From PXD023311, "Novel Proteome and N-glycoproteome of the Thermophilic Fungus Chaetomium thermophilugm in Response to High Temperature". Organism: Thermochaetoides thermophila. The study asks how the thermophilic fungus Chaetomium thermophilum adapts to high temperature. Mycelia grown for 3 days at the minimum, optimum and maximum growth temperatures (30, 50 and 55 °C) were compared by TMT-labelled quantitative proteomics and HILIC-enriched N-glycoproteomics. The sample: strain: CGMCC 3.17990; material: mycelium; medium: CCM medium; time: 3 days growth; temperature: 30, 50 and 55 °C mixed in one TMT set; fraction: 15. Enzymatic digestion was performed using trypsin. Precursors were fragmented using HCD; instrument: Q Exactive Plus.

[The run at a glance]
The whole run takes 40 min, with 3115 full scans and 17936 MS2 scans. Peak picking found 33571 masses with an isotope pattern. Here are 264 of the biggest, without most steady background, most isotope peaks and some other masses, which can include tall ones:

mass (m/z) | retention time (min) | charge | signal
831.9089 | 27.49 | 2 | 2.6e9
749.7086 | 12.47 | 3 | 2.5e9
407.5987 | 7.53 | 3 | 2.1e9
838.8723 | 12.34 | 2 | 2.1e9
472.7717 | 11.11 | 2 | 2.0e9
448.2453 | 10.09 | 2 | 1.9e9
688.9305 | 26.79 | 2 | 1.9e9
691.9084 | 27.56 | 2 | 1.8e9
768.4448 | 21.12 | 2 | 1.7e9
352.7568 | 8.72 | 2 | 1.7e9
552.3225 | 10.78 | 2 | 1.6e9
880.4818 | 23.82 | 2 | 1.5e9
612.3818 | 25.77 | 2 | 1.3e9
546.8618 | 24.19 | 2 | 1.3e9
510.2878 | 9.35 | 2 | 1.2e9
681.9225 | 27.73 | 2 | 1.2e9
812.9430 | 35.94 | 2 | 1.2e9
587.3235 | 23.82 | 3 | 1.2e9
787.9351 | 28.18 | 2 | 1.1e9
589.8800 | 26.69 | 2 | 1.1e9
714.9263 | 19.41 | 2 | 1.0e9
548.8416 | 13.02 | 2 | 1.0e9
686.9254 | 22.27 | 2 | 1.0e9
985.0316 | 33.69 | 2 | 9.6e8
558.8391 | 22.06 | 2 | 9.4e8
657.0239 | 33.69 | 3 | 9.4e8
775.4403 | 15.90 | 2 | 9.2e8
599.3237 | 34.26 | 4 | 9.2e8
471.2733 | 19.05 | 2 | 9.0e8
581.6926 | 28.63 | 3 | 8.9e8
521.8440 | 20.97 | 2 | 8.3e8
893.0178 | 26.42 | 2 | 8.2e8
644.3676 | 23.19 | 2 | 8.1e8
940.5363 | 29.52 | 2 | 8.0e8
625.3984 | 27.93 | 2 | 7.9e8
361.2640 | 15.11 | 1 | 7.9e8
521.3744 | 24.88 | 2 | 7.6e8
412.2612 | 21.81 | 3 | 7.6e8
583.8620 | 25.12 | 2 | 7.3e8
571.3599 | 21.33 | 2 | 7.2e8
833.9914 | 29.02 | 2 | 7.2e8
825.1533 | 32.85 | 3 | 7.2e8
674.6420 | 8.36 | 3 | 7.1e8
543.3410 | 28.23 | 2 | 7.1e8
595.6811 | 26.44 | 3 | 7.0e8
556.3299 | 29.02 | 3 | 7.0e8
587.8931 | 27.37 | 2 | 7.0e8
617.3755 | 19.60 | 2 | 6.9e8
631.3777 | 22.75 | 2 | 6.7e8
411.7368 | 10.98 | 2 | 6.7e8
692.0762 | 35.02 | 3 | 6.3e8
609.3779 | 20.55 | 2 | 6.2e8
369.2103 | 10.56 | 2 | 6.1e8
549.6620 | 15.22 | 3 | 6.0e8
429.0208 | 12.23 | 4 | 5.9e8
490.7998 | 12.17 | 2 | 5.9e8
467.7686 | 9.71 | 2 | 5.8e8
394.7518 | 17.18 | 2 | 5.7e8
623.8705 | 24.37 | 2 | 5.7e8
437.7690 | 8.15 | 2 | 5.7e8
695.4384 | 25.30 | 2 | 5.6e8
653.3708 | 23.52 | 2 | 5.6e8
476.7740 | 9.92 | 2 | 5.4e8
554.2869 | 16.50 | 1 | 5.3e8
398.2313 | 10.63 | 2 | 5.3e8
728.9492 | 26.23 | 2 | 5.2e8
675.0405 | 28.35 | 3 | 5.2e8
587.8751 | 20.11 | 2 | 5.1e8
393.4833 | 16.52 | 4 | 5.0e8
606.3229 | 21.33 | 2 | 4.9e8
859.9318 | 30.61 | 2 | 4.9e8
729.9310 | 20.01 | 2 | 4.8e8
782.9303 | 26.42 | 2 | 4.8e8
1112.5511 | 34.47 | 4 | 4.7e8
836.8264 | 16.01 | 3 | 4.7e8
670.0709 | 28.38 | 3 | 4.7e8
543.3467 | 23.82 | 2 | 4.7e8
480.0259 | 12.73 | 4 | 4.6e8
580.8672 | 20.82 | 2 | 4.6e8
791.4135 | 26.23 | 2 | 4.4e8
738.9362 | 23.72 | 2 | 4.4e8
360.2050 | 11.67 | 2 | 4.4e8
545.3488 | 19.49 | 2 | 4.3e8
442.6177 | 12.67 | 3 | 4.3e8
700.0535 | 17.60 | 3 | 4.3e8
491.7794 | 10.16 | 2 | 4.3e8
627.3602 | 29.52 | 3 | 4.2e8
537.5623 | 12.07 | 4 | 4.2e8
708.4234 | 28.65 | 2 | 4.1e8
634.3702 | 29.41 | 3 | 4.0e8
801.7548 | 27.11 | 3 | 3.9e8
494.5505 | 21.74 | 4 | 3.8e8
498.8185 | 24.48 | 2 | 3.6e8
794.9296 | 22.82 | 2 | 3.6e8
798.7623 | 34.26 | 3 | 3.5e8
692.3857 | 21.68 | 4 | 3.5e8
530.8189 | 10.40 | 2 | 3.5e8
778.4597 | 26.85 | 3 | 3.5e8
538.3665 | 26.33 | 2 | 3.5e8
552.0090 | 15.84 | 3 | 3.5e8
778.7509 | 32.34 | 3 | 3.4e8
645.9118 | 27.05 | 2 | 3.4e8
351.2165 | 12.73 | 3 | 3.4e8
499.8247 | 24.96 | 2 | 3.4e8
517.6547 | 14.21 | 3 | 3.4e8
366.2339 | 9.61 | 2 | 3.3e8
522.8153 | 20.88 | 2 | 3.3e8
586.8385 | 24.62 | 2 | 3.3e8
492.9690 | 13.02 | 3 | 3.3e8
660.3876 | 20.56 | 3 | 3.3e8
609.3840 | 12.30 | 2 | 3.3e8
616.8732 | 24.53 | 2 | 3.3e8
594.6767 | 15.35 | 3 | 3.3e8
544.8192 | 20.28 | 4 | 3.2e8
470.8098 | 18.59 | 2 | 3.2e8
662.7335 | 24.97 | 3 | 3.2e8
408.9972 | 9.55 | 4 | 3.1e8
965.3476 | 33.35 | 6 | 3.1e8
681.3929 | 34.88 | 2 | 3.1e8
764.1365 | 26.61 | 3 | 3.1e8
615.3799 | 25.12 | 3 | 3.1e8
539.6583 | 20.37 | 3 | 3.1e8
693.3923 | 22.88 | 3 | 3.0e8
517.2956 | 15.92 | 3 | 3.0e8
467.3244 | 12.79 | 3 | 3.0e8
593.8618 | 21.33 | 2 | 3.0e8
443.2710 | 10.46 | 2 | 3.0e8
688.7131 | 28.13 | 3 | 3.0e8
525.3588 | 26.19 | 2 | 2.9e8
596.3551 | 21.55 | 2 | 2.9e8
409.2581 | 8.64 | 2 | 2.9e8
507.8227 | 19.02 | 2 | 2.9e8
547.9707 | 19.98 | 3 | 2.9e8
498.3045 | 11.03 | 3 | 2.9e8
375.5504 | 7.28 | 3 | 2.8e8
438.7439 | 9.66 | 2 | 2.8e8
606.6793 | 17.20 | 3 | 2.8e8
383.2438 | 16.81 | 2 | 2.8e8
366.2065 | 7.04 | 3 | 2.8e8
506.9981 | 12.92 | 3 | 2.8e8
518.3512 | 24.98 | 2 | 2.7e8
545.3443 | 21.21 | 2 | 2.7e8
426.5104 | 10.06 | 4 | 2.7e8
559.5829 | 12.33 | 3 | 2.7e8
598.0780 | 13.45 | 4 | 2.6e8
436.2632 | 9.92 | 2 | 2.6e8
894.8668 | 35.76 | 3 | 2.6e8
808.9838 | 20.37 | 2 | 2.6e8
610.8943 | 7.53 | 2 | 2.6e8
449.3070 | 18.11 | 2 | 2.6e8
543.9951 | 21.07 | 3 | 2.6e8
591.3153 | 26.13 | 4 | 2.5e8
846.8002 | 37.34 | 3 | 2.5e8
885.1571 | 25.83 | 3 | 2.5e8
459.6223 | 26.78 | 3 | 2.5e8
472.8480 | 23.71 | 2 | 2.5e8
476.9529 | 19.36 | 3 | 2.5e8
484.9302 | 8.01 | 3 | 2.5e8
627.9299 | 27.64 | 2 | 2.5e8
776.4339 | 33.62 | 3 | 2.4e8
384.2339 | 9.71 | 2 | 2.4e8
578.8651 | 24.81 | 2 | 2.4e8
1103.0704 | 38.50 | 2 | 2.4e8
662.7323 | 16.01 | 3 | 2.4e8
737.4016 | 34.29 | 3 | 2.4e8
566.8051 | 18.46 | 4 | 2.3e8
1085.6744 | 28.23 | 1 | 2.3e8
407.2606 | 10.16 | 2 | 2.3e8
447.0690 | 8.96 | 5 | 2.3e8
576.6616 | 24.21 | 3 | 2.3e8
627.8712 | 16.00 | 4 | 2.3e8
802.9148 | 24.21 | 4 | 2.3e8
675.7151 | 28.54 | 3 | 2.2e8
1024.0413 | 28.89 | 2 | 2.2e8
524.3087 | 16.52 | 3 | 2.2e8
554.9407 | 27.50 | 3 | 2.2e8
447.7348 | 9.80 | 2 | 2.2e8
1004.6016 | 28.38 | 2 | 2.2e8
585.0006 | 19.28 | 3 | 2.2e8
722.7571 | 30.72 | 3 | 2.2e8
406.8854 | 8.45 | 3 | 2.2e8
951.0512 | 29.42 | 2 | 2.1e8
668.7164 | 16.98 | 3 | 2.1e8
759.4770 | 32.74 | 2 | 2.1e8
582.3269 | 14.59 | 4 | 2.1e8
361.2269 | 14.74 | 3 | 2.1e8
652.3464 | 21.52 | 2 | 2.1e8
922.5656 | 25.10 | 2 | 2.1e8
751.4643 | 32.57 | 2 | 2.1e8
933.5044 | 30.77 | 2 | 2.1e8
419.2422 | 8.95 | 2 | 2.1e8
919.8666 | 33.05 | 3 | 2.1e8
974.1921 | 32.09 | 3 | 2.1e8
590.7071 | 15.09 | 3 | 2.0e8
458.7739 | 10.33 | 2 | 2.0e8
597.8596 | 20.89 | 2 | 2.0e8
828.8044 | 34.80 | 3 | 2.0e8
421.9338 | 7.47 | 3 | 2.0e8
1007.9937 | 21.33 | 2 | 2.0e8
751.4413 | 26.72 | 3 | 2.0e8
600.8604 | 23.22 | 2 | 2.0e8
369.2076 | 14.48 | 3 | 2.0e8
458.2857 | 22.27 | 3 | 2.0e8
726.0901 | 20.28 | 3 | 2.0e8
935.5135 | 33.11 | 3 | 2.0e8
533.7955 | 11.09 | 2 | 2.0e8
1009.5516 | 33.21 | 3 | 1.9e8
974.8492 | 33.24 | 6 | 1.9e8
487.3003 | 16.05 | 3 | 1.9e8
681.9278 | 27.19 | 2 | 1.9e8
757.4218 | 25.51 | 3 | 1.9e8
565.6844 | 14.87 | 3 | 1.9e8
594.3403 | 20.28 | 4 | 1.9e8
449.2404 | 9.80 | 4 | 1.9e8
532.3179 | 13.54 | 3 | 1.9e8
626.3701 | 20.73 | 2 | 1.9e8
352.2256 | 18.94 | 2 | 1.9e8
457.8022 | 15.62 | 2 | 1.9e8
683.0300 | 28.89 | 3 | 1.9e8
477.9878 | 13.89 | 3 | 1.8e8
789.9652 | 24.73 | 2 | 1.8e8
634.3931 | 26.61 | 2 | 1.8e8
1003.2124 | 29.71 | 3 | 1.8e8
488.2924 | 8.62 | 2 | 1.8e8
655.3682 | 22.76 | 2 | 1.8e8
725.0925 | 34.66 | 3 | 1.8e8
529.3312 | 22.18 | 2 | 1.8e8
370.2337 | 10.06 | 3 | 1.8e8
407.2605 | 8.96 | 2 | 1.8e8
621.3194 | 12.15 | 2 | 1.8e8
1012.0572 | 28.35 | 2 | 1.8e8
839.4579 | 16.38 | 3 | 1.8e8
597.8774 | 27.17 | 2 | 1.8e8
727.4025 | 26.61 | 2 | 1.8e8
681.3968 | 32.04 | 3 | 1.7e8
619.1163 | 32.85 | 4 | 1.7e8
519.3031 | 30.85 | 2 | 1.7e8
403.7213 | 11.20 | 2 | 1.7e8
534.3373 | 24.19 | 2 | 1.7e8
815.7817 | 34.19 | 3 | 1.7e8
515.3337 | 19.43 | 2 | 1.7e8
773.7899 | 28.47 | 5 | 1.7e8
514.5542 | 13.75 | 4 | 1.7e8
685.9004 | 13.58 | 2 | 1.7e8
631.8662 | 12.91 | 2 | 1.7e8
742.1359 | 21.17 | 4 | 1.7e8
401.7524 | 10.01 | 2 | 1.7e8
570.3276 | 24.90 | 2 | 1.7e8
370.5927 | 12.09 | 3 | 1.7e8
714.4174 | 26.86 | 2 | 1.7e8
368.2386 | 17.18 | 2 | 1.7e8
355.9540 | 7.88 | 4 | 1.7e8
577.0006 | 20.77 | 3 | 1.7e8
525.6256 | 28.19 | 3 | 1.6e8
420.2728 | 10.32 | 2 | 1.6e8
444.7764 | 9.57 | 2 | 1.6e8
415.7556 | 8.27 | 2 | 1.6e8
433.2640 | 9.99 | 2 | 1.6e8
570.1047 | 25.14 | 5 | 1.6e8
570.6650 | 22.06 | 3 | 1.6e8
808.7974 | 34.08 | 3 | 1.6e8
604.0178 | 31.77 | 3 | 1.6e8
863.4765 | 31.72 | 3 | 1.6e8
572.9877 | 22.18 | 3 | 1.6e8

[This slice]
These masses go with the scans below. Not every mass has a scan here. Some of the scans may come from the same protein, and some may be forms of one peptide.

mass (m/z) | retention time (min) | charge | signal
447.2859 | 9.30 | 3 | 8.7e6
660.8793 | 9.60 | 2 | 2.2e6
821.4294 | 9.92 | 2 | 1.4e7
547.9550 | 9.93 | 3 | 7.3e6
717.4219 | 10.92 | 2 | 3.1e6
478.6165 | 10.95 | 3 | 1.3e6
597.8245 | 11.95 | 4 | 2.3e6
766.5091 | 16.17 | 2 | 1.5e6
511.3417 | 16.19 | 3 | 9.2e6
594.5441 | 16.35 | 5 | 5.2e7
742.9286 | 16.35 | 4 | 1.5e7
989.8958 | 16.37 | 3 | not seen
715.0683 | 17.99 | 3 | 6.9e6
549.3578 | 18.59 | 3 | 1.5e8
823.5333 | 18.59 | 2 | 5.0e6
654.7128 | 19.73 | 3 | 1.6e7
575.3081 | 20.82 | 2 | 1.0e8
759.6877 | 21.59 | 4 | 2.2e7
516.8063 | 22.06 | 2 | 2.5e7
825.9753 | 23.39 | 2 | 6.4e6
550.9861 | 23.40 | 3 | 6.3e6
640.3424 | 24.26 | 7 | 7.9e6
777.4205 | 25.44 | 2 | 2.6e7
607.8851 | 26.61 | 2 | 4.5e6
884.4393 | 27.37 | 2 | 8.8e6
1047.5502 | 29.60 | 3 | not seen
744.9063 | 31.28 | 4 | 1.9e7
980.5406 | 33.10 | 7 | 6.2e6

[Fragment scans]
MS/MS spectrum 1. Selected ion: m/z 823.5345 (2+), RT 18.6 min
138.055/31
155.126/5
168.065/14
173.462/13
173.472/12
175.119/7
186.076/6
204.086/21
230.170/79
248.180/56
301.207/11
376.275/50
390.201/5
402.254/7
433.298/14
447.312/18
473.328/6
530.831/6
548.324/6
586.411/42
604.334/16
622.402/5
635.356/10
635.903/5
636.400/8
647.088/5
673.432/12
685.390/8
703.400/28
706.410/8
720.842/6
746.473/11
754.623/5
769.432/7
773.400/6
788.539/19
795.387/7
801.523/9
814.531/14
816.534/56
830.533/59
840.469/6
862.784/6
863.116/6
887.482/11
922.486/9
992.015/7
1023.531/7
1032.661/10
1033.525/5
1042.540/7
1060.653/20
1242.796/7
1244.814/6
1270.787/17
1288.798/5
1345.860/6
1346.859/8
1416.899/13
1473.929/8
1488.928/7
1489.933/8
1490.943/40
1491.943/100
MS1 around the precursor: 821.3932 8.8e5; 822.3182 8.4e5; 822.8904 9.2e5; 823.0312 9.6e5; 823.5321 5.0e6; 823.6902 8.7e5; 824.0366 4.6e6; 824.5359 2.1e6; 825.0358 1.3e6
Fragment matches: intact tag 230.170, b1 301.207, y1 376.275, b2 402.254, b6++ 530.831, y3 586.411, b8++ 635.903, y8++ 673.432, a4 788.539, parent-H2O++ 814.531, b4 816.534, y5 830.533, a6 1032.661, b6 1060.653, a8 1242.796, y7 1244.814, b8 1270.787, y8 1345.860, y8 iso1 1346.859
Potential peptides: {"(tmt)-ATGK(tmt)PFPIK(tmt)": 0.98}
Protein: Uncharacterized protein (CTHT_0035080, G0S6P1, Chaetomium thermophilum)

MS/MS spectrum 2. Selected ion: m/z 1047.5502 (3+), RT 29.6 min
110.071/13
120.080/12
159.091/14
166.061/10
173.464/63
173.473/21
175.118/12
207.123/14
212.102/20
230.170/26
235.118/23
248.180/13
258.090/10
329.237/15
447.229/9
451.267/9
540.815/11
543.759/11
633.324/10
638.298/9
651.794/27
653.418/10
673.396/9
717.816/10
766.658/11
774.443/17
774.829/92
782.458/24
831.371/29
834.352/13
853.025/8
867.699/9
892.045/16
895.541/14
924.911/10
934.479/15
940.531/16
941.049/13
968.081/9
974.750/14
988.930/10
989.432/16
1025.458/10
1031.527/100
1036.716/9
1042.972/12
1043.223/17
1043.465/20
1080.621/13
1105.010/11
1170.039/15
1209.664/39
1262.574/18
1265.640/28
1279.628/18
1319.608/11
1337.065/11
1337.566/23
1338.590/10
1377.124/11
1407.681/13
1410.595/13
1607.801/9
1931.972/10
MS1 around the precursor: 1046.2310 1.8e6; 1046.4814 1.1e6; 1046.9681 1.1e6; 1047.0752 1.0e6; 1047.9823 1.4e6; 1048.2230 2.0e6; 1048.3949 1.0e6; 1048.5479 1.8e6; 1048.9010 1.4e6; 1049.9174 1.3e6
Fragment matches: y1 175.118, intact tag 230.170, b1 329.237, y3 451.267, b4 653.418, b5 782.458, b6 895.541, b8 1080.621, b9 1209.664, y10 1279.628, y11 1407.681, y13 1607.801, y16 1931.972
Potential peptides: {"(tmt)-VPINELNAEPNISLQTNQDQIEYLR": 0.90}
Protein: DNA/RNA-binding protein Alba-like domain-containing protein (CTHT_0045920, G0S9H6, Chaetomium thermophilum)

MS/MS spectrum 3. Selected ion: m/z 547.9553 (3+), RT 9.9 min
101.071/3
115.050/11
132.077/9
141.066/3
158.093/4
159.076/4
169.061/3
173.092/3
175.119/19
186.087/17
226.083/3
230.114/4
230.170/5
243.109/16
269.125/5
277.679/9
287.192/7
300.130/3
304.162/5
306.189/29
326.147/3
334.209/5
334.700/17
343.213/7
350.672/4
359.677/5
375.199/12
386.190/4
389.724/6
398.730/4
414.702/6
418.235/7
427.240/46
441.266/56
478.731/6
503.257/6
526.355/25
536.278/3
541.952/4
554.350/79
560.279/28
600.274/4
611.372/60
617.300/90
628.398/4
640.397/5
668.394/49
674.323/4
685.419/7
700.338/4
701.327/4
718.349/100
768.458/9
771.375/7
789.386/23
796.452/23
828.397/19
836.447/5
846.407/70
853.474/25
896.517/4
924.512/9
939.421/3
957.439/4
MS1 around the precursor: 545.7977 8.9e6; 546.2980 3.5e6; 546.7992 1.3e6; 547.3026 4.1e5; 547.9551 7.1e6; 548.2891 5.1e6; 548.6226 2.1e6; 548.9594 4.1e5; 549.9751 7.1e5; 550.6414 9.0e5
Fragment matches: imm Q 101.071, internal-GG 115.050, internal-TG-H2O 141.066, y1-NH3 158.093, internal-TG 159.076, internal-AT 173.092, y1 175.119, internal-GQ 186.087, internal-GAT 230.114, intact tag 230.170, internal-GGQ 243.109, b1 287.192, internal-GGQG 300.130, y2 304.162, y7-H2O++ 350.672, y7++ 359.677, y3 375.199, y8-H2O++ 386.190, y9-H2O++ 414.702, b3 441.266, y10-H2O++ 478.731, y4 503.257, a4 526.355, parent-H2O+++ 541.952, b4 554.350, y5 560.279, y6-NH3 600.274, b5 611.372, y6 617.300, a6 640.397, b6 668.394, y7-H2O 700.338, y7-NH3 701.327, y7 718.349, a7 768.458, y8-H2O 771.375, y8 789.386, b7 796.452, y9-H2O 828.397, b8-NH3 836.447, y9 846.407, b8 853.474, a9 896.517, b9 924.512, y10-NH3 957.439
Potential peptides: {"(tmt)-GPGLGGQGATGGQAER": 0.99}
Protein: non-specific serine/threonine protein kinase (CTHT_0053150, G0SDV7, Chaetomium thermophilum)

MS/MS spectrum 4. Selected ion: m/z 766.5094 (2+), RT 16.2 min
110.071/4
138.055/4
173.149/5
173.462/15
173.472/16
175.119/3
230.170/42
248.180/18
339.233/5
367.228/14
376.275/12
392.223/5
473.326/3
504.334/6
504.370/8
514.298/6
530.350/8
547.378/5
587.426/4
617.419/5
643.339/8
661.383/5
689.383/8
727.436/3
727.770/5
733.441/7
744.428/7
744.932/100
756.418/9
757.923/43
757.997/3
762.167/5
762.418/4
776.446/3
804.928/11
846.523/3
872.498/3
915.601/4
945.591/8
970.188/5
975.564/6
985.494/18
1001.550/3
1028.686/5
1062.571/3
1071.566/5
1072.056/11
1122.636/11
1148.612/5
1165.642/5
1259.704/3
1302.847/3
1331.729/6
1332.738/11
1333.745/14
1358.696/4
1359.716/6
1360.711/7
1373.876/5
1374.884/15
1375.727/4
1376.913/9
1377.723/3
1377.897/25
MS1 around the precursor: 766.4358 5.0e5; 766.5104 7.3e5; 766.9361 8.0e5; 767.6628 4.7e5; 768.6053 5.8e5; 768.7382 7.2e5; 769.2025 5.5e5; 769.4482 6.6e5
Fragment matches: intact tag 230.170, y1 376.275, y3 504.334, b1 587.426, y4 617.419, parent-NH3++ 757.997, b4 915.601, y7 945.591, b5 1028.686
Potential peptides: {"(tmt)-K(tmt)TNILGAK(tmt)": 0.90}
Protein: ARF GTPase activator-like protein (CTHT_0038820, G0S3T9, Chaetomium thermophilum)

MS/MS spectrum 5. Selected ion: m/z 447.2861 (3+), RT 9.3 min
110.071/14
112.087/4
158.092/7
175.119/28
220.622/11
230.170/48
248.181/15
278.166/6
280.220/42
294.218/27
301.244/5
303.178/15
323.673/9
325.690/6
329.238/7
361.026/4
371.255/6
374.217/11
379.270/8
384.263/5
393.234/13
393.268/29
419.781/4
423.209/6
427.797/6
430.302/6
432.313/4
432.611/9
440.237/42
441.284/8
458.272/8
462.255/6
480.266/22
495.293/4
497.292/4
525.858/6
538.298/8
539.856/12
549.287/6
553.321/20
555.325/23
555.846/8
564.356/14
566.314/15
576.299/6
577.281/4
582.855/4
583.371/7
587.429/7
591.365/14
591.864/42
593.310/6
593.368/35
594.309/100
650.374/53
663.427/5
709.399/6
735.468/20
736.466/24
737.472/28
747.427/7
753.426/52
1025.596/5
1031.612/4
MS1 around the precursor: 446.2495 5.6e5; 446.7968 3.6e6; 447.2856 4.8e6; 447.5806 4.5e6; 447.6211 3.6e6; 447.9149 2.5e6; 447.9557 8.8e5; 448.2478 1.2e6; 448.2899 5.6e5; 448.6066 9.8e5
Fragment matches: imm R-NH3 112.087, y1-NH3 158.092, y1 175.119, intact tag 230.170, y5++ 278.166, b1++ 294.218, b3-H2O++ 384.263, b3++ 393.268, parent-H2O+++ 441.284, y4 458.272, y5-NH3 538.298, b6++ 539.856, y5 555.325, b7++ 583.371, b1 587.429, y7 753.426
Potential peptides: {"(tmt)-K(tmt)PTPPVSR": 0.99}
Protein: ARF GTPase activator-like protein (CTHT_0038820, G0S3T9, Chaetomium thermophilum)

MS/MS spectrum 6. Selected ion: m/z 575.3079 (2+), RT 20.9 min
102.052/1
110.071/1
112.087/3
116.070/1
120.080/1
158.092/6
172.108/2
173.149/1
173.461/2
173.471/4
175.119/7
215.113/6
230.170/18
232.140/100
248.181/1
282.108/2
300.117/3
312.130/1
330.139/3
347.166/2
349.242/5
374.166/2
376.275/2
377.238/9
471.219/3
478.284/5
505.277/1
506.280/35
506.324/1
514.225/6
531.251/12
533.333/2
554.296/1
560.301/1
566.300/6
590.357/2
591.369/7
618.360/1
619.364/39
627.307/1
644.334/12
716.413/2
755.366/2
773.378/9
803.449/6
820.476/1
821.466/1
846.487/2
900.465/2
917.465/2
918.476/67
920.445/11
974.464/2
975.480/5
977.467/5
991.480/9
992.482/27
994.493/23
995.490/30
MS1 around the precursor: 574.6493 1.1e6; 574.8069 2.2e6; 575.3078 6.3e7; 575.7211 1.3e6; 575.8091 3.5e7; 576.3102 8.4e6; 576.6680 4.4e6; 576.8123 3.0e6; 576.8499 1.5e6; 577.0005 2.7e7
Fragment matches: imm R-NH3 112.087, imm F 120.080, y1-NH3 158.092, y1 175.119, y2-NH3 215.113, intact tag 230.170, y2 232.140, internal-PSD-H2O 282.108, internal-PSD 300.117, y3-NH3 330.139, y3 347.166, a1 349.242, b1 377.238, a2 478.284, b2 506.280, y5-NH3 514.225, y5 531.251, parent-H2O++ 566.300, a3 591.369, b3 619.364, y6-NH3 627.307, y6 644.334, b4 716.413, y7-H2O 755.366, y7 773.378, b5 803.449, b6-H2O 900.465, b6 918.476
Potential peptides: {"(tmt)-FELPSDGR": 0.99}
Protein: V-type proton ATPase catalytic subunit A (CTHT_0027860, G0S792, Chaetomium thermophilum)

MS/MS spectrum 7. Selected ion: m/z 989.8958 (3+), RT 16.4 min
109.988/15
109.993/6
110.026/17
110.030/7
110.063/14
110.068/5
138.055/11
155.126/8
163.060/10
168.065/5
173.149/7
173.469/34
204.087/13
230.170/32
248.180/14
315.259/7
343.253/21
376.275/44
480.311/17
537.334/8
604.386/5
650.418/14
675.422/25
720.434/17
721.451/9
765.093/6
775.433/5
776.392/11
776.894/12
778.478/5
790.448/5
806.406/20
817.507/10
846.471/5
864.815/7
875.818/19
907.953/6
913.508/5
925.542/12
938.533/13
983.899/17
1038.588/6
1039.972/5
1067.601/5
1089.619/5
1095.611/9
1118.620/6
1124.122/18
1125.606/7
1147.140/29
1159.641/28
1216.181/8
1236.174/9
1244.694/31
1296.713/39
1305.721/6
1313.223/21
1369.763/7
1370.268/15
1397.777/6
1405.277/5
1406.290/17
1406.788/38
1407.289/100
Fragment matches: intact tag 230.170, a1 315.259, b1 343.253, y1 376.275, b2 480.311, b3 537.334, y3 604.386, b4 650.418, y4 675.422, b5 721.451, b6 778.478, y5 790.448, y8++ 817.507, b13++ 846.471, y19+++ 875.818, y10++ 925.542, parent-H2O+++ 983.899, y12++ 1038.588, b15++ 1089.619, y14++ 1095.611, b10 1118.620, y15++ 1124.122, b16++ 1147.140, y16++ 1159.641, y17++ 1216.181, y18-NH3++ 1236.174, y18++ 1244.694, b19++ 1296.713, y19++ 1313.223
Potential peptides: {"(tmt)-LHGLAGGGPESEK(tmt)K(tmt)EDALDK(tmt)": 0.90}
Protein: Uncharacterized protein (CTHT_0035080, G0S6P1, Chaetomium thermophilum)

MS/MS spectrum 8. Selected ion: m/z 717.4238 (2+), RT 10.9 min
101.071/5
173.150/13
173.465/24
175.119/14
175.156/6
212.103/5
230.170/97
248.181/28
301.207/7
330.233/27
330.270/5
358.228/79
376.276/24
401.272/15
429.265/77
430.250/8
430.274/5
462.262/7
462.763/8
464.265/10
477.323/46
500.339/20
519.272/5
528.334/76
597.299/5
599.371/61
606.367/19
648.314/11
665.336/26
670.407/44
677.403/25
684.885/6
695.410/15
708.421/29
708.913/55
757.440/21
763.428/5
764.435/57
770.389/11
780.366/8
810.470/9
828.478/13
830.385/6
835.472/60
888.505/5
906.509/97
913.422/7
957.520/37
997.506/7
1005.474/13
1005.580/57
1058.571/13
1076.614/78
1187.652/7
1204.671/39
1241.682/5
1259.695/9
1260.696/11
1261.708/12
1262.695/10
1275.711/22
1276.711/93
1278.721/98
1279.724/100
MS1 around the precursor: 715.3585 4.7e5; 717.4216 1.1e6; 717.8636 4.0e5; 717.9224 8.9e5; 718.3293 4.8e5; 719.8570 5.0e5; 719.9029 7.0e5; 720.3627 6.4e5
Fragment matches: imm Q 101.071, intact tag 230.170, a1 330.233, b1 358.228, y1 376.276, a2 401.272, b2 429.265, y2 477.323, a3 500.339, b3 528.334, b4 599.371, y3 606.367, b5 670.407, y4 677.403, parent-H2O++ 708.421, parent-NH3++ 708.913, b6 757.440, y5 764.435, b7-H2O 810.470, b7 828.478, y6 835.472, y7-H2O 888.505, y7 906.509, b8 957.520, y8 1005.580, b9 1058.571, y9 1076.614
Potential peptides: {"(tmt)-QAVAASAETK(tmt)": 0.99}
Protein: Putative cell fusion protein (CTHT_0014600, G0S1S1, Chaetomium thermophilum)

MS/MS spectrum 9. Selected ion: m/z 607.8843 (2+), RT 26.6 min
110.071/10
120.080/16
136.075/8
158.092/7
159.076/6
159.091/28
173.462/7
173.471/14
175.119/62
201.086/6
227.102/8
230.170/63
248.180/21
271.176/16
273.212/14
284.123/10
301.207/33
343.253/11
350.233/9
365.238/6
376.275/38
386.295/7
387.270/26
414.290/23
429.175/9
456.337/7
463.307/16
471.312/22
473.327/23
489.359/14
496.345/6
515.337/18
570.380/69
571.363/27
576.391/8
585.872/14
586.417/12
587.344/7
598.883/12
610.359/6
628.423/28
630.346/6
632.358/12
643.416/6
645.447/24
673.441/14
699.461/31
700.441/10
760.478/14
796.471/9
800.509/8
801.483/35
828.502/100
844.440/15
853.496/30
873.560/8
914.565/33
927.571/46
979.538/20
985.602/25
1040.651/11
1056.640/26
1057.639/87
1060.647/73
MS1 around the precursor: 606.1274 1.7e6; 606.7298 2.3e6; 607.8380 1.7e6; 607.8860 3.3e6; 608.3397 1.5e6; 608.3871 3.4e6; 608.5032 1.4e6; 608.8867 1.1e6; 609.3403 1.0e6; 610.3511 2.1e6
Fragment matches: y1-NH3 158.092, y1 175.119, intact tag 230.170, y2-NH3 271.176, a1 273.212, b1 301.207, a2 386.295, y3 387.270, b2 414.290, b3 515.337, y5 587.344, parent-H2O++ 598.883, b4 628.423, b5 699.461, y6 700.441, a6 800.509, y7 801.483, b6 828.502, y8 914.565, b7 927.571, b8 1040.651
Potential peptides: {"(tmt)-AITIAEVIR": 0.99}
Protein: DNA/RNA-binding protein Alba-like domain-containing protein (CTHT_0045920, G0S9H6, Chaetomium thermophilum)

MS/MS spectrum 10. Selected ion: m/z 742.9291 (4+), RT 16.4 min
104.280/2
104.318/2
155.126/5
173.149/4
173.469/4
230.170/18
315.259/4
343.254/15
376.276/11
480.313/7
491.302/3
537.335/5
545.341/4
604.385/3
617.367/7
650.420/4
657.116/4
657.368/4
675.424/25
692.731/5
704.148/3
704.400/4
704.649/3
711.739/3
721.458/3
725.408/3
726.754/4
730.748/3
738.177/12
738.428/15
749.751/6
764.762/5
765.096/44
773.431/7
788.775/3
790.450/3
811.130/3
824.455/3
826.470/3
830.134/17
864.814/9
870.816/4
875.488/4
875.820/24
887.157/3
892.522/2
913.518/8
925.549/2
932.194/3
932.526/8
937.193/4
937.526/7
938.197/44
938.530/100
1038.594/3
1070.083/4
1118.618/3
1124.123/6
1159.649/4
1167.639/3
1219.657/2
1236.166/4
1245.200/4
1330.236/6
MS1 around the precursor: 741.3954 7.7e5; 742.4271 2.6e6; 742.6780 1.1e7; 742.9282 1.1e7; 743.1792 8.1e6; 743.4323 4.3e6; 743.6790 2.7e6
Fragment matches: intact tag 230.170, a1 315.259, b1 343.254, y1 376.276, b2 480.313, y2 491.302, b3 537.335, y8+++ 545.341, y3 604.385, y10+++ 617.367, b4 650.420, y19++++ 657.116, y19++++ iso1 657.368, y4 675.424, y12+++ 692.731, y13+++ 711.739, b5 721.458, b15+++ 726.754, y14+++ 730.748, parent-H2O++++ 738.177, parent-NH3++++ 738.428, y15+++ 749.751, b16+++ 765.096, y16+++ 773.431, b17+++ 788.775, y5 790.450, y17+++ 811.130, b18+++ 826.470, y18+++ 830.134, b19+++ 864.814, y19+++ 875.820, b8 892.522, y10++ 925.549, y12++ 1038.594, b10 1118.618, y15++ 1124.123, y16++ 1159.649
Potential peptides: {"(tmt)-LHGLAGGGPESEK(tmt)K(tmt)EDALDK(tmt) via the M+1 peak": 0.99}
Protein: Uncharacterized protein (CTHT_0035080, G0S6P1, Chaetomium thermophilum)

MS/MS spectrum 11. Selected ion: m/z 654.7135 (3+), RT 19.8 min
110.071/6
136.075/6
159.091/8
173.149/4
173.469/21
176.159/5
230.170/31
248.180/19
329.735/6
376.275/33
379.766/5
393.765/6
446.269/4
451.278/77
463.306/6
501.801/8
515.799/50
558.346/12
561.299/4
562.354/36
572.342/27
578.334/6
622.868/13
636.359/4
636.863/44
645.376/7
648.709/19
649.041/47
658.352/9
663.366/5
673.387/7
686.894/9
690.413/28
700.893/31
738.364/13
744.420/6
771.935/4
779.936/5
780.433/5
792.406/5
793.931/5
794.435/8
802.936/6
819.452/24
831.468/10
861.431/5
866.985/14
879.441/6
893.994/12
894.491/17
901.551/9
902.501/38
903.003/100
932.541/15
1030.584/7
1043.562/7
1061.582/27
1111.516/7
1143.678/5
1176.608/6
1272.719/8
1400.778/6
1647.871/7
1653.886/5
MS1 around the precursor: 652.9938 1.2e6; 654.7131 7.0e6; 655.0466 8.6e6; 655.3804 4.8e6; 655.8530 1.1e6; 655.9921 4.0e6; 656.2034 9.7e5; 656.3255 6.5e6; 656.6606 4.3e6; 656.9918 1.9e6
Fragment matches: imm W 159.091, intact tag 230.170, b2++ 329.735, y1 376.275, b3++ 393.765, b4++ 451.278, b5++ 515.799, y2 562.354, b6++ 572.342, b7++ 636.863, parent-H2O+++ 648.709, parent-NH3+++ 649.041, y3-NH3 673.387, y3 690.413, b8++ 700.893, b9++ 793.931, b9++ iso1 794.435, y4 819.452, y9++ 831.468, b4 901.551, y5 932.541, b5 1030.584, y6-H2O 1043.562, y6 1061.582, b6 1143.678, y7 1176.608, b7 1272.719, b8 1400.778
Potential peptides: {"(tmt)-AK(tmt)QDELEQWK(tmt)": 0.99}
Protein: Prefoldin subunit 2 (CTHT_0053930, G0SBK7, Chaetomium thermophilum)

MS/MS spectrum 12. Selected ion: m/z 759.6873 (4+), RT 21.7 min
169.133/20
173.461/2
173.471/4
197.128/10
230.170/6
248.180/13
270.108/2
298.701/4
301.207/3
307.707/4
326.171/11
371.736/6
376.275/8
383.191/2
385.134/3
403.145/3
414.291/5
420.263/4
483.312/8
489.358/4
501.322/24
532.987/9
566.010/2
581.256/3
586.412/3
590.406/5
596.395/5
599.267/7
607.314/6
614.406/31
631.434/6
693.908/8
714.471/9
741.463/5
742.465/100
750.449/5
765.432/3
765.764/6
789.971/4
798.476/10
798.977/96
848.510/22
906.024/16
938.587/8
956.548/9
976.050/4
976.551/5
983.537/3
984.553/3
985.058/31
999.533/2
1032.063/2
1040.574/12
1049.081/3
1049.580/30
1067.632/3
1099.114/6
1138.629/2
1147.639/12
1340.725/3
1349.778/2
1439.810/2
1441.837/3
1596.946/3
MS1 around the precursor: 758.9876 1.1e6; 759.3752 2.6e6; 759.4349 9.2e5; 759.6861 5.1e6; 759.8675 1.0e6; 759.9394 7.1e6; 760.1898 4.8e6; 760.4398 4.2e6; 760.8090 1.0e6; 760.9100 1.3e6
Fragment matches: none
Potential peptides: no confident match

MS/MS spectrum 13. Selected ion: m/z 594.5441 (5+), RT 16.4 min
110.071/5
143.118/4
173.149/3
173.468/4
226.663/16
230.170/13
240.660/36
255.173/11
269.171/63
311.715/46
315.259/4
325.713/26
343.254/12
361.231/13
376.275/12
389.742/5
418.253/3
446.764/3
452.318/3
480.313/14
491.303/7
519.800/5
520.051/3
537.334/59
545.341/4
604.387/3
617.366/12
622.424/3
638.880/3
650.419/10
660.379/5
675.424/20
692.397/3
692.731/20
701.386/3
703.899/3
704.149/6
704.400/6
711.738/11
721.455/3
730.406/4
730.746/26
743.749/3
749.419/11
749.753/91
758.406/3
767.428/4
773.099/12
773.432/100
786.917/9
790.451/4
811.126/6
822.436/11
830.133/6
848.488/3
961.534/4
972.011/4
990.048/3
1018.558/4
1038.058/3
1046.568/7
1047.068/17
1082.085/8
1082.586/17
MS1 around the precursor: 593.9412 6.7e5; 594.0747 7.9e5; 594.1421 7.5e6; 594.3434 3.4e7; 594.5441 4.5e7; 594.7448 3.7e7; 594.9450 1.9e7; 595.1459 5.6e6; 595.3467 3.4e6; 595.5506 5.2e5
Fragment matches: imm H 110.071, intact tag 230.170, b2++ 240.660, b3++ 269.171, a1 315.259, b4++ 325.713, b1 343.254, b5++ 361.231, y1 376.275, b6++ 389.742, b7++ 418.253, b8++ 446.764, a2 452.318, b2 480.313, y2 491.303, b3 537.334, y8+++ 545.341, y3 604.387, y10+++ 617.366, a4 622.424, y7++ 638.880, b4 650.419, y11+++ 660.379, y4 675.424, y12+++ 692.731, y13+++ 711.738, b5 721.455, y14+++ 730.746, y15+++ 749.753, y16+++ 773.432, y5 790.451, y17+++ 811.126, y18+++ 830.133
Potential peptides: {"(tmt)-LHGLAGGGPESEK(tmt)K(tmt)EDALDK(tmt) via the M+1 peak": 0.99}
Protein: Uncharacterized protein (CTHT_0035080, G0S6P1, Chaetomium thermophilum)

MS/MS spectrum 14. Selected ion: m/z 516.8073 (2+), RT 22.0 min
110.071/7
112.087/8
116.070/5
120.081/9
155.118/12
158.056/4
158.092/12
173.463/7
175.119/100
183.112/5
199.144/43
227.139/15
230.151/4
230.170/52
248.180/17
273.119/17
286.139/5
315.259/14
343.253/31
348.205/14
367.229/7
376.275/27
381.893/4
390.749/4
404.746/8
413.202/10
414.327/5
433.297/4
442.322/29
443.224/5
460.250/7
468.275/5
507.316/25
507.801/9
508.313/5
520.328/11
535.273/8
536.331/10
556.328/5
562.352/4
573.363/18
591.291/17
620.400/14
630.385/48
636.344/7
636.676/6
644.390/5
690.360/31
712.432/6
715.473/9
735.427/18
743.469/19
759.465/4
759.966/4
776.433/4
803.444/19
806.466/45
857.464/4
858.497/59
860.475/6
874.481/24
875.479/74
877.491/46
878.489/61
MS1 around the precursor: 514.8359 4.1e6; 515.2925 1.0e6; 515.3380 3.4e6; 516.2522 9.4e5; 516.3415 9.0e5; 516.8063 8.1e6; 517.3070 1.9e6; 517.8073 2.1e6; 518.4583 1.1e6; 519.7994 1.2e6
Fragment matches: imm R-NH3 112.087, y1-NH3 158.092, y1 175.119, intact tag 230.170, y2-NH3 273.119, internal-GLD 286.139, a1 315.259, b1 343.253, a2 414.327, b2 442.322, y4-NH3 443.224, y4 460.250, parent-H2O++ 507.801, b3 573.363, y5 591.291, b4 630.385, y6 690.360, a5 715.473, b5 743.469, b6 858.497
Potential peptides: {"(tmt)-LVMGLDR": 0.90}
Protein: Nuclear cap-binding protein subunit 2 (CTHT_0022620, G0S4F4, Chaetomium thermophilum)

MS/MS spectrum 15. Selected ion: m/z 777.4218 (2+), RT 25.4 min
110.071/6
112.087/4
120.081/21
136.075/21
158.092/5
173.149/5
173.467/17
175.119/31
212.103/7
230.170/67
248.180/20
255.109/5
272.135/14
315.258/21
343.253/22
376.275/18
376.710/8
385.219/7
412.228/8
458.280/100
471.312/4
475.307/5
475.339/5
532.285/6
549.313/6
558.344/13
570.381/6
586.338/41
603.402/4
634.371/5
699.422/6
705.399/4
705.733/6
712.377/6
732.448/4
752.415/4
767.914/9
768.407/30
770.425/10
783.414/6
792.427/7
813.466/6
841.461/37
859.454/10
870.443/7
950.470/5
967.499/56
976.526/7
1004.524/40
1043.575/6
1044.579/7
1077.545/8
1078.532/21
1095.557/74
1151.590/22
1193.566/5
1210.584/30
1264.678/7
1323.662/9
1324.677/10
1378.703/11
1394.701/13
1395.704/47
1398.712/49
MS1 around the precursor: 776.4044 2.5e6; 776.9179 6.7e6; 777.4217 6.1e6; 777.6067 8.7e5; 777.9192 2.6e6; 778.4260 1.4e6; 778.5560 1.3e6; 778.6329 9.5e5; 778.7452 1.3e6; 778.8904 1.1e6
Fragment matches: imm R-NH3 112.087, imm F 120.081, imm Y 136.075, y1-NH3 158.092, y1 175.119, intact tag 230.170, y2-NH3 272.135, a1 315.258, b1 343.253, y3-NH3 385.219, b2 458.280, y4-NH3 532.285, y4 549.313, a3 558.344, b3 586.338, y5 712.377, b5-H2O 752.415, parent-H2O++ 767.914, parent-NH3++ 768.407, b5 770.425, y6 783.414, a6 813.466, b6 841.461, y7 870.443, y8-NH3 950.470, y8 967.499, a7 976.526, b7 1004.524, y9-H2O 1077.545, y9-NH3 1078.532, y9 1095.557, b8 1151.590, y10-NH3 1193.566, y10 1210.584, b9 1264.678
Potential peptides: {"(tmt)-LDQPSAYFLNR via the M+1 peak": 0.99}
Protein: Nuclear cap-binding protein subunit 2 (CTHT_0022620, G0S4F4, Chaetomium thermophilum)

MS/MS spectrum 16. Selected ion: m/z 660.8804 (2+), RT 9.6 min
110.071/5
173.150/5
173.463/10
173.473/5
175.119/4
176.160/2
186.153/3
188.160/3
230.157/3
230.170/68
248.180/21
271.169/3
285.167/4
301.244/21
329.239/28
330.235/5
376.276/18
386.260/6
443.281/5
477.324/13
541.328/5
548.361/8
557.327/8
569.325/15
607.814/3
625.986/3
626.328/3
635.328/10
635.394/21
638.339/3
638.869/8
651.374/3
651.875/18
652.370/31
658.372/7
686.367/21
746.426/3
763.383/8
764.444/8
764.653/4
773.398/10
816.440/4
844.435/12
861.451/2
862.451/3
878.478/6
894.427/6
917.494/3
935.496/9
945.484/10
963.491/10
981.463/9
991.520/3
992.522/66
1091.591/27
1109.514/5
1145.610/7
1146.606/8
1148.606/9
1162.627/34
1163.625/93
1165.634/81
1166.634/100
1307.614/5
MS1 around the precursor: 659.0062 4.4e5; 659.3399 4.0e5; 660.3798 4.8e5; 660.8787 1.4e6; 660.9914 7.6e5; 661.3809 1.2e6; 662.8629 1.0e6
Fragment matches: intact tag 230.170, a1 301.244, b1 329.239, y1 376.276, b2 386.260, b3 443.281, y2 477.324, y3 548.361, b4 557.327, y4 635.394, parent-H2O++ 651.875, parent-NH3++ 652.370, a5 658.372, b5 686.367, y5-H2O 746.426, b6 773.398, a7 816.440, b7 844.435, y6-NH3 861.451, y6 878.478, y7-H2O 917.494, y7 935.496, b8 945.484, y8 992.522
Potential peptides: {"(tmt)-VGGNESATK(tmt)": 0.99}
Protein: ARF GTPase activator-like protein (CTHT_0038820, G0S3T9, Chaetomium thermophilum)

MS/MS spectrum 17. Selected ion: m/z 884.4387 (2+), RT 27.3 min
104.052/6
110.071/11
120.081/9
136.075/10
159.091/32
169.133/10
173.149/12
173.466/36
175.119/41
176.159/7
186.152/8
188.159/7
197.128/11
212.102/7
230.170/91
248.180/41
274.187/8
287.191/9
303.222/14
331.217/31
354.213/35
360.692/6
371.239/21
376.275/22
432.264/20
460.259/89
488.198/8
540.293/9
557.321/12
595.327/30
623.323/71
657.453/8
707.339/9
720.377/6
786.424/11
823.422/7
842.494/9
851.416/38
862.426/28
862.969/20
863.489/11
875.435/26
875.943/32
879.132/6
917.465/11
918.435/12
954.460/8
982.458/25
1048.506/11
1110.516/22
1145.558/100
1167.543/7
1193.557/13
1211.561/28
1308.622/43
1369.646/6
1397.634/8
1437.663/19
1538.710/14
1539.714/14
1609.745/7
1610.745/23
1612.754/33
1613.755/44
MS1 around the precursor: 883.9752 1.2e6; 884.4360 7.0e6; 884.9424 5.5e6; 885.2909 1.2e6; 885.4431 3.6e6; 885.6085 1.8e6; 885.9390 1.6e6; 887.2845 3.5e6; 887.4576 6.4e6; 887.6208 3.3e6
Fragment matches: imm M 104.052, imm Y 136.075, imm W 159.091, internal-PV-CO 169.133, y1 175.119, internal-PV 197.128, intact tag 230.170, y2 274.187, a1 303.222, b1 331.217, y3-NH3 354.213, y3 371.239, a2 432.264, b2 460.259, internal-PMMQ 488.198, y4-NH3 540.293, y4 557.321, a3 595.327, b3 623.323, b4 720.377, y6 786.424, a5 823.422, b5 851.416, parent-H2O++ 875.435, parent-H2O++ iso1 875.943, y7 917.465, a6 954.460, b6 982.458, y8 1048.506, b7 1110.516, y9 1145.558, b8-H2O 1193.557, b8 1211.561, y10 1308.622, a9 1369.646, b9 1397.634, y11 1437.663
Potential peptides: {"(tmt)-TEYPMMQTWPVR": 0.99}
Protein: V-type proton ATPase catalytic subunit A (CTHT_0027860, G0S792, Chaetomium thermophilum)

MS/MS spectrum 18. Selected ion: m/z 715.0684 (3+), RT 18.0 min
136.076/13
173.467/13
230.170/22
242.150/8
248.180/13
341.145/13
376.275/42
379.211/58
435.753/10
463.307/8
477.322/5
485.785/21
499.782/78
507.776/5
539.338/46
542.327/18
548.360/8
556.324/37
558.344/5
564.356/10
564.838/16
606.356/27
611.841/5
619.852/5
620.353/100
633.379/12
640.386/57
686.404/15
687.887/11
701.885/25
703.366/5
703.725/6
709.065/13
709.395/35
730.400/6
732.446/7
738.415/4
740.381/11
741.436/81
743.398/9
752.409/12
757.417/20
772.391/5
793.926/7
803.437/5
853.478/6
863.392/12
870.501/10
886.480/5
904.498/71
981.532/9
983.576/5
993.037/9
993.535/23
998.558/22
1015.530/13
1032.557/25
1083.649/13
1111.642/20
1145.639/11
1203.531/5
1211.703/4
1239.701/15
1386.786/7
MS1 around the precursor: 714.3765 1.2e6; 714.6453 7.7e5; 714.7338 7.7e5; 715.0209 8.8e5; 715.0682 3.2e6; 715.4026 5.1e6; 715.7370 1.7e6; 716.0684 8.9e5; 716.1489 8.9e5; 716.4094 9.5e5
Fragment matches: imm Y 136.076, intact tag 230.170, internal-LQ 242.150, y1 376.275, b4++ 379.211, b5++ 435.753, b6++ 499.782, y6-H2O++ 507.776, y2 539.338, b7++ 556.324, b8-NH3++ 611.841, b8++ 620.353, y3 640.386, b9++ 701.885, parent-H2O+++ 709.065, parent-NH3+++ 709.395, y4 741.436, b10-H2O++ 743.398, b10++ 752.409, b4 757.417, b11-H2O++ 793.926, b5-NH3 853.478, b5 870.501, y5-H2O 886.480, y5 904.498, b6-NH3 981.532, b6 998.558, y6-NH3 1015.530, y6 1032.557, a7 1083.649, b7 1111.642, y7 1145.639, a8 1211.703, b8 1239.701, y9 1386.786
Potential peptides: {"(tmt)-RQQDLQLQYTTYK(tmt)": 0.99}
Protein: Prefoldin subunit 2 (CTHT_0053930, G0SBK7, Chaetomium thermophilum)

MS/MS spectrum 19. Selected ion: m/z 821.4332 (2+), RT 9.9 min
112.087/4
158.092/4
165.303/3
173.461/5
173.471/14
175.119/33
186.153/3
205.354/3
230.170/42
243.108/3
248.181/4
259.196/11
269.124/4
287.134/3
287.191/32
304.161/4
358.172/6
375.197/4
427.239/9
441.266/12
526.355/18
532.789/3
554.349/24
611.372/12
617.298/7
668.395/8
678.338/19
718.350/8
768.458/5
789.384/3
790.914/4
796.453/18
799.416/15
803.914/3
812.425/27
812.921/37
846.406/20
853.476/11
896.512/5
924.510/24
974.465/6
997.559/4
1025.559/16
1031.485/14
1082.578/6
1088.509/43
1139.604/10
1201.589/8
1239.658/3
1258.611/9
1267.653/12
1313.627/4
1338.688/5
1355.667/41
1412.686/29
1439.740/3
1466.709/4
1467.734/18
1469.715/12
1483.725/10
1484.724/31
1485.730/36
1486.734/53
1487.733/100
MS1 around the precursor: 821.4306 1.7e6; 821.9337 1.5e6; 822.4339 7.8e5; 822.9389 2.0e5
The same neutral mass as scan 3, at another charge and at about the same time. Recurring here: that scan's b9, y1, y2, y3, y6, y7, y8 and y9.
Fragment matches: imm R-NH3 112.087, y1-NH3 158.092, y1 175.119, intact tag 230.170, internal-GGQ 243.108, a1 259.196, y2-NH3 287.134, b1 287.191, y2 304.161, y3-NH3 358.172, y3 375.197, b3 441.266, a4 526.355, b4 554.349, b5 611.372, y6 617.298, b6 668.395, y15++ 678.338, y7 718.350, a7 768.458, y8 789.384, b7 796.453, parent-H2O++ 812.425, parent-NH3++ 812.921, y9 846.406, b8 853.476, a9 896.512, b9 924.510, y10 974.465, a10 997.559, b10 1025.559, y11 1031.485, b11 1082.578, y12 1088.509, b12 1139.604, y13 1201.589, a13 1239.658, y14 1258.611, b13 1267.653, b14 1338.688, y15 1355.667, a15 1439.740, b15 1467.734
Potential peptides: {"(tmt)-GPGLGGQGATGGQAER": 0.90}
Protein: non-specific serine/threonine protein kinase (CTHT_0053150, G0SDV7, Chaetomium thermophilum)

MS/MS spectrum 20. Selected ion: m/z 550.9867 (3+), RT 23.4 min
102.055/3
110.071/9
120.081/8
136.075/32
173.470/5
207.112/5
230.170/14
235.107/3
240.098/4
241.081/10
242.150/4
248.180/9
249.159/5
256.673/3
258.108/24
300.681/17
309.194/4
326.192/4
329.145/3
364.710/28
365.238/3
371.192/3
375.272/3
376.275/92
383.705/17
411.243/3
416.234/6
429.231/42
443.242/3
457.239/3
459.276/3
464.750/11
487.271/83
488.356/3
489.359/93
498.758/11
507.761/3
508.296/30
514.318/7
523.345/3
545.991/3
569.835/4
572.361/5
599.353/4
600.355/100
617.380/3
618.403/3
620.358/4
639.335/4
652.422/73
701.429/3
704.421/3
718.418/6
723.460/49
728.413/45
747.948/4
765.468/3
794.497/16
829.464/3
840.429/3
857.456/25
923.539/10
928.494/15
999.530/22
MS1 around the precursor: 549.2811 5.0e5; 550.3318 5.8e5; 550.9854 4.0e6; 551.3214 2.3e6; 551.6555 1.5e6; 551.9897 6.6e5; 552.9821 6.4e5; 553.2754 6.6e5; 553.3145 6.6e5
Fragment matches: imm E 102.055, imm Y 136.075, internal-AY-CO 207.112, intact tag 230.170, internal-AY 235.107, internal-QE-H2O 240.098, internal-IQ 242.150, internal-QE 258.108, internal-QEA 329.145, internal-IQE 371.192, y1 376.275, b2 416.234, a3 459.276, b3 487.271, y2 489.359, a4 572.361, b4 600.355, y3 652.422, y4 723.460, b5 728.413, y5 794.497, a6 829.464, b6-NH3 840.429, b6 857.456, y6 923.539, b7 928.494, b8 999.530
Potential peptides: {"(tmt)-DAAIQEAAYLK(tmt)": 0.99}
Protein: Putative cell fusion protein (CTHT_0014600, G0S1S1, Chaetomium thermophilum)

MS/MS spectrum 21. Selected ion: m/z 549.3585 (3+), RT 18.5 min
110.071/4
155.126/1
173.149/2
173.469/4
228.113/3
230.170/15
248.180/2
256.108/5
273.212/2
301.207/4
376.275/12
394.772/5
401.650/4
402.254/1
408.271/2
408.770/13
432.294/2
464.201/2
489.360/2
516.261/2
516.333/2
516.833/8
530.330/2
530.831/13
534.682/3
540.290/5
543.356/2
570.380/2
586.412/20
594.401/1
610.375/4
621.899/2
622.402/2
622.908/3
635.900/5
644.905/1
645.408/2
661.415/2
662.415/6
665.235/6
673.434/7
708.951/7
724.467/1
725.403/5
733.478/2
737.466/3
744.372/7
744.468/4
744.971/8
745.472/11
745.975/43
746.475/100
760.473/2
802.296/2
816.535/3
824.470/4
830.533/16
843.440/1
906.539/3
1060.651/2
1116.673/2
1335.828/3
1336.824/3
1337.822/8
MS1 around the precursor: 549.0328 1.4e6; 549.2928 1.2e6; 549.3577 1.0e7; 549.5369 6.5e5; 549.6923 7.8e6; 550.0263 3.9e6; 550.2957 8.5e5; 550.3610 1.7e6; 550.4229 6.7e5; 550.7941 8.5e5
The same neutral mass as scan 1, at another charge and at about the same time. Recurring here: that scan's b4, b6, b6++, b8++, y1, y3, y5 and y8++.
Fragment matches: intact tag 230.170, a1 273.212, b1 301.207, y1 376.275, b2 402.254, b4++ 408.770, y2 489.360, internal-TGK(tmt) 516.333, b6++ 530.831, parent-H2O+++ 543.356, y3 586.412, y6++ 594.401, y7++ 622.908, b8++ 635.900, y8++ 673.434, y4 733.478, b4 816.535, y5 830.533, b6 1060.651
Potential peptides: {"(tmt)-ATGK(tmt)PFPIK(tmt)": 0.99}
Protein: Uncharacterized protein (CTHT_0035080, G0S6P1, Chaetomium thermophilum)

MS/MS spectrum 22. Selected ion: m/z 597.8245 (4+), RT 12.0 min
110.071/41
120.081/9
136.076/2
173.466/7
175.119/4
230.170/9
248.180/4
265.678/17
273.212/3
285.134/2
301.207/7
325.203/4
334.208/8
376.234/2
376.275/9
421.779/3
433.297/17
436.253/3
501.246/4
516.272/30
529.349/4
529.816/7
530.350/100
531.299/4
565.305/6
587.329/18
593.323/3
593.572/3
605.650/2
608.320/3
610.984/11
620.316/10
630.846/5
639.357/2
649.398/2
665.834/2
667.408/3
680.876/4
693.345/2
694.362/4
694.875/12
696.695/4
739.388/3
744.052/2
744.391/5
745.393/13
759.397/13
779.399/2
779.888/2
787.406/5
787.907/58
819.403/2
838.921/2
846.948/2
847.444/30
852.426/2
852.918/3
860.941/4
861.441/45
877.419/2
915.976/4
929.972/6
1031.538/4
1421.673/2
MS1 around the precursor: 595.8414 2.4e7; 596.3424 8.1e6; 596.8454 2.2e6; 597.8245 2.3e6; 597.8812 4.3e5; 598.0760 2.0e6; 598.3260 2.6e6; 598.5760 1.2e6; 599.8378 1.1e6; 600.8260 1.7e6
Fragment matches: imm H 110.071, imm F 120.081, intact tag 230.170, y3++ 265.678, a1 273.212, internal-FH 285.134, b1 301.207, y4++ 334.208, y1 376.275, b4++ 421.779, y2 433.297, y6++ 436.253, b6++ 529.816, y3 530.350, b7++ 587.329, parent-H2O++++ 593.323, parent-NH3++++ 593.572, y9++ 608.320, b13+++ 620.316, b8++ 630.846, y4-H2O 649.398, y10++ 665.834, y4 667.408, b9++ 694.875, y15+++ 696.695, b10++ 759.397, b11-NH3++ 779.399, b11++ 787.907, b12++ 861.441, b13++ 929.972
Potential peptides: {"(tmt)-APSK(tmt)TDDSQEGFHPGK(tmt)": 0.99}
Protein: V-type proton ATPase catalytic subunit A (CTHT_0027860, G0S792, Chaetomium thermophilum)

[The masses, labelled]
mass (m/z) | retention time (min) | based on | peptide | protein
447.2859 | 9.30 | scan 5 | (tmt)-K(tmt)PTPPVSR | ARF GTPase activator-like protein (G0S3T9)
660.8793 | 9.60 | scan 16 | (tmt)-VGGNESATK(tmt) | ARF GTPase activator-like protein (G0S3T9)
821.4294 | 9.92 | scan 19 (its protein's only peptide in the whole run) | (tmt)-GPGLGGQGATGGQAER | non-specific serine/threonine protein kinase (G0SDV7) (rests on one peptide)
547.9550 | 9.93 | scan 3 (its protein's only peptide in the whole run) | (tmt)-GPGLGGQGATGGQAER | non-specific serine/threonine protein kinase (G0SDV7) (rests on one peptide)
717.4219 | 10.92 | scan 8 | (tmt)-QAVAASAETK(tmt) | Putative cell fusion protein (G0S1S1)
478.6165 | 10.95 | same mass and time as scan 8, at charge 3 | (tmt)-QAVAASAETK(tmt) | Putative cell fusion protein (G0S1S1)
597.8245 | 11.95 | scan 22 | (tmt)-APSK(tmt)TDDSQEGFHPGK(tmt) | V-type proton ATPase catalytic subunit A (G0S792)
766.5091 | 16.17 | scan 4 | (tmt)-K(tmt)TNILGAK(tmt) | ARF GTPase activator-like protein (G0S3T9)
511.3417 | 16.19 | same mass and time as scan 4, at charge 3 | (tmt)-K(tmt)TNILGAK(tmt) | ARF GTPase activator-like protein (G0S3T9)
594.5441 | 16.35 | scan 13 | (tmt)-LHGLAGGGPESEK(tmt)K(tmt)EDALDK(tmt) via the M+1 peak | Uncharacterized protein (G0S6P1)
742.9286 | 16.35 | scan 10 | (tmt)-LHGLAGGGPESEK(tmt)K(tmt)EDALDK(tmt) via the M+1 peak | Uncharacterized protein (G0S6P1)
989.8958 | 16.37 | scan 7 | (tmt)-LHGLAGGGPESEK(tmt)K(tmt)EDALDK(tmt) | Uncharacterized protein (G0S6P1)
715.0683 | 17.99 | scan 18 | (tmt)-RQQDLQLQYTTYK(tmt) | Prefoldin subunit 2 (G0SBK7)
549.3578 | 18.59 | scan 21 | (tmt)-ATGK(tmt)PFPIK(tmt) | Uncharacterized protein (G0S6P1)
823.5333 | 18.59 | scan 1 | (tmt)-ATGK(tmt)PFPIK(tmt) | Uncharacterized protein (G0S6P1)
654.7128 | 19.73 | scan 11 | (tmt)-AK(tmt)QDELEQWK(tmt) | Prefoldin subunit 2 (G0SBK7)
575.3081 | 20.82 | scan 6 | (tmt)-FELPSDGR | V-type proton ATPase catalytic subunit A (G0S792)
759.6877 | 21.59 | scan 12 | unknown | -
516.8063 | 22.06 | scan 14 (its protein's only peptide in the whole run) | (tmt)-LVMGLDR | Nuclear cap-binding protein subunit 2 (G0S4F4) (rests on one peptide)
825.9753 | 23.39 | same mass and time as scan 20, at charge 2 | (tmt)-DAAIQEAAYLK(tmt) | Putative cell fusion protein (G0S1S1)
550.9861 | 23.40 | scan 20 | (tmt)-DAAIQEAAYLK(tmt) | Putative cell fusion protein (G0S1S1)
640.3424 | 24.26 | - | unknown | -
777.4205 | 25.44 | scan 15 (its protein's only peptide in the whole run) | (tmt)-LDQPSAYFLNR via the M+1 peak | Nuclear cap-binding protein subunit 2 (G0S4F4) (rests on one peptide)
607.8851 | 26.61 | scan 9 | (tmt)-AITIAEVIR | DNA/RNA-binding protein Alba-like domain-containing protein (G0S9H6)
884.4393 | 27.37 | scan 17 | (tmt)-TEYPMMQTWPVR | V-type proton ATPase catalytic subunit A (G0S792)
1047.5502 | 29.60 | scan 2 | (tmt)-VPINELNAEPNISLQTNQDQIEYLR | DNA/RNA-binding protein Alba-like domain-containing protein (G0S9H6)
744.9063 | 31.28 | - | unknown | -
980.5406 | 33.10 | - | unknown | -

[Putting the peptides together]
- Scans 1, 7, 10, 13 and 21: 2 peptides of Uncharacterized protein (CTHT_0035080, G0S6P1, Chaetomium thermophilum). These scans cover residues 43-62 and 102-110 of its 135 residues.
- Scans 2 and 9: 2 peptides of DNA/RNA-binding protein Alba-like domain-containing protein (CTHT_0045920, G0S9H6, Chaetomium thermophilum). These scans cover residues 126-134 and 228-252 of its 260 residues.
- Scans 4, 5 and 16: 3 peptides of ARF GTPase activator-like protein (CTHT_0038820, G0S3T9, Chaetomium thermophilum). These scans cover residues 83-91, 170-177 and 242-249 of its 494 residues.
- Scans 6, 17 and 22: 3 peptides of V-type proton ATPase catalytic subunit A (CTHT_0027860, G0S792, Chaetomium thermophilum). These scans cover residues 204-219, 399-410 and 778-785 of its 809 residues.
- Scans 8 and 20: 2 peptides of Putative cell fusion protein (CTHT_0014600, G0S1S1, Chaetomium thermophilum). These scans cover residues 779-789 and 939-948 of its 1512 residues.
- Scans 11 and 18: 2 peptides of Prefoldin subunit 2 (CTHT_0053930, G0SBK7, Chaetomium thermophilum). These scans cover residues 10-22 and 98-107 of its 130 residues.
- Scans 14 and 15: 2 peptides of Nuclear cap-binding protein subunit 2 (CTHT_0022620, G0S4F4, Chaetomium thermophilum). These scans cover residues 11-21 and 83-89 of its 190 residues.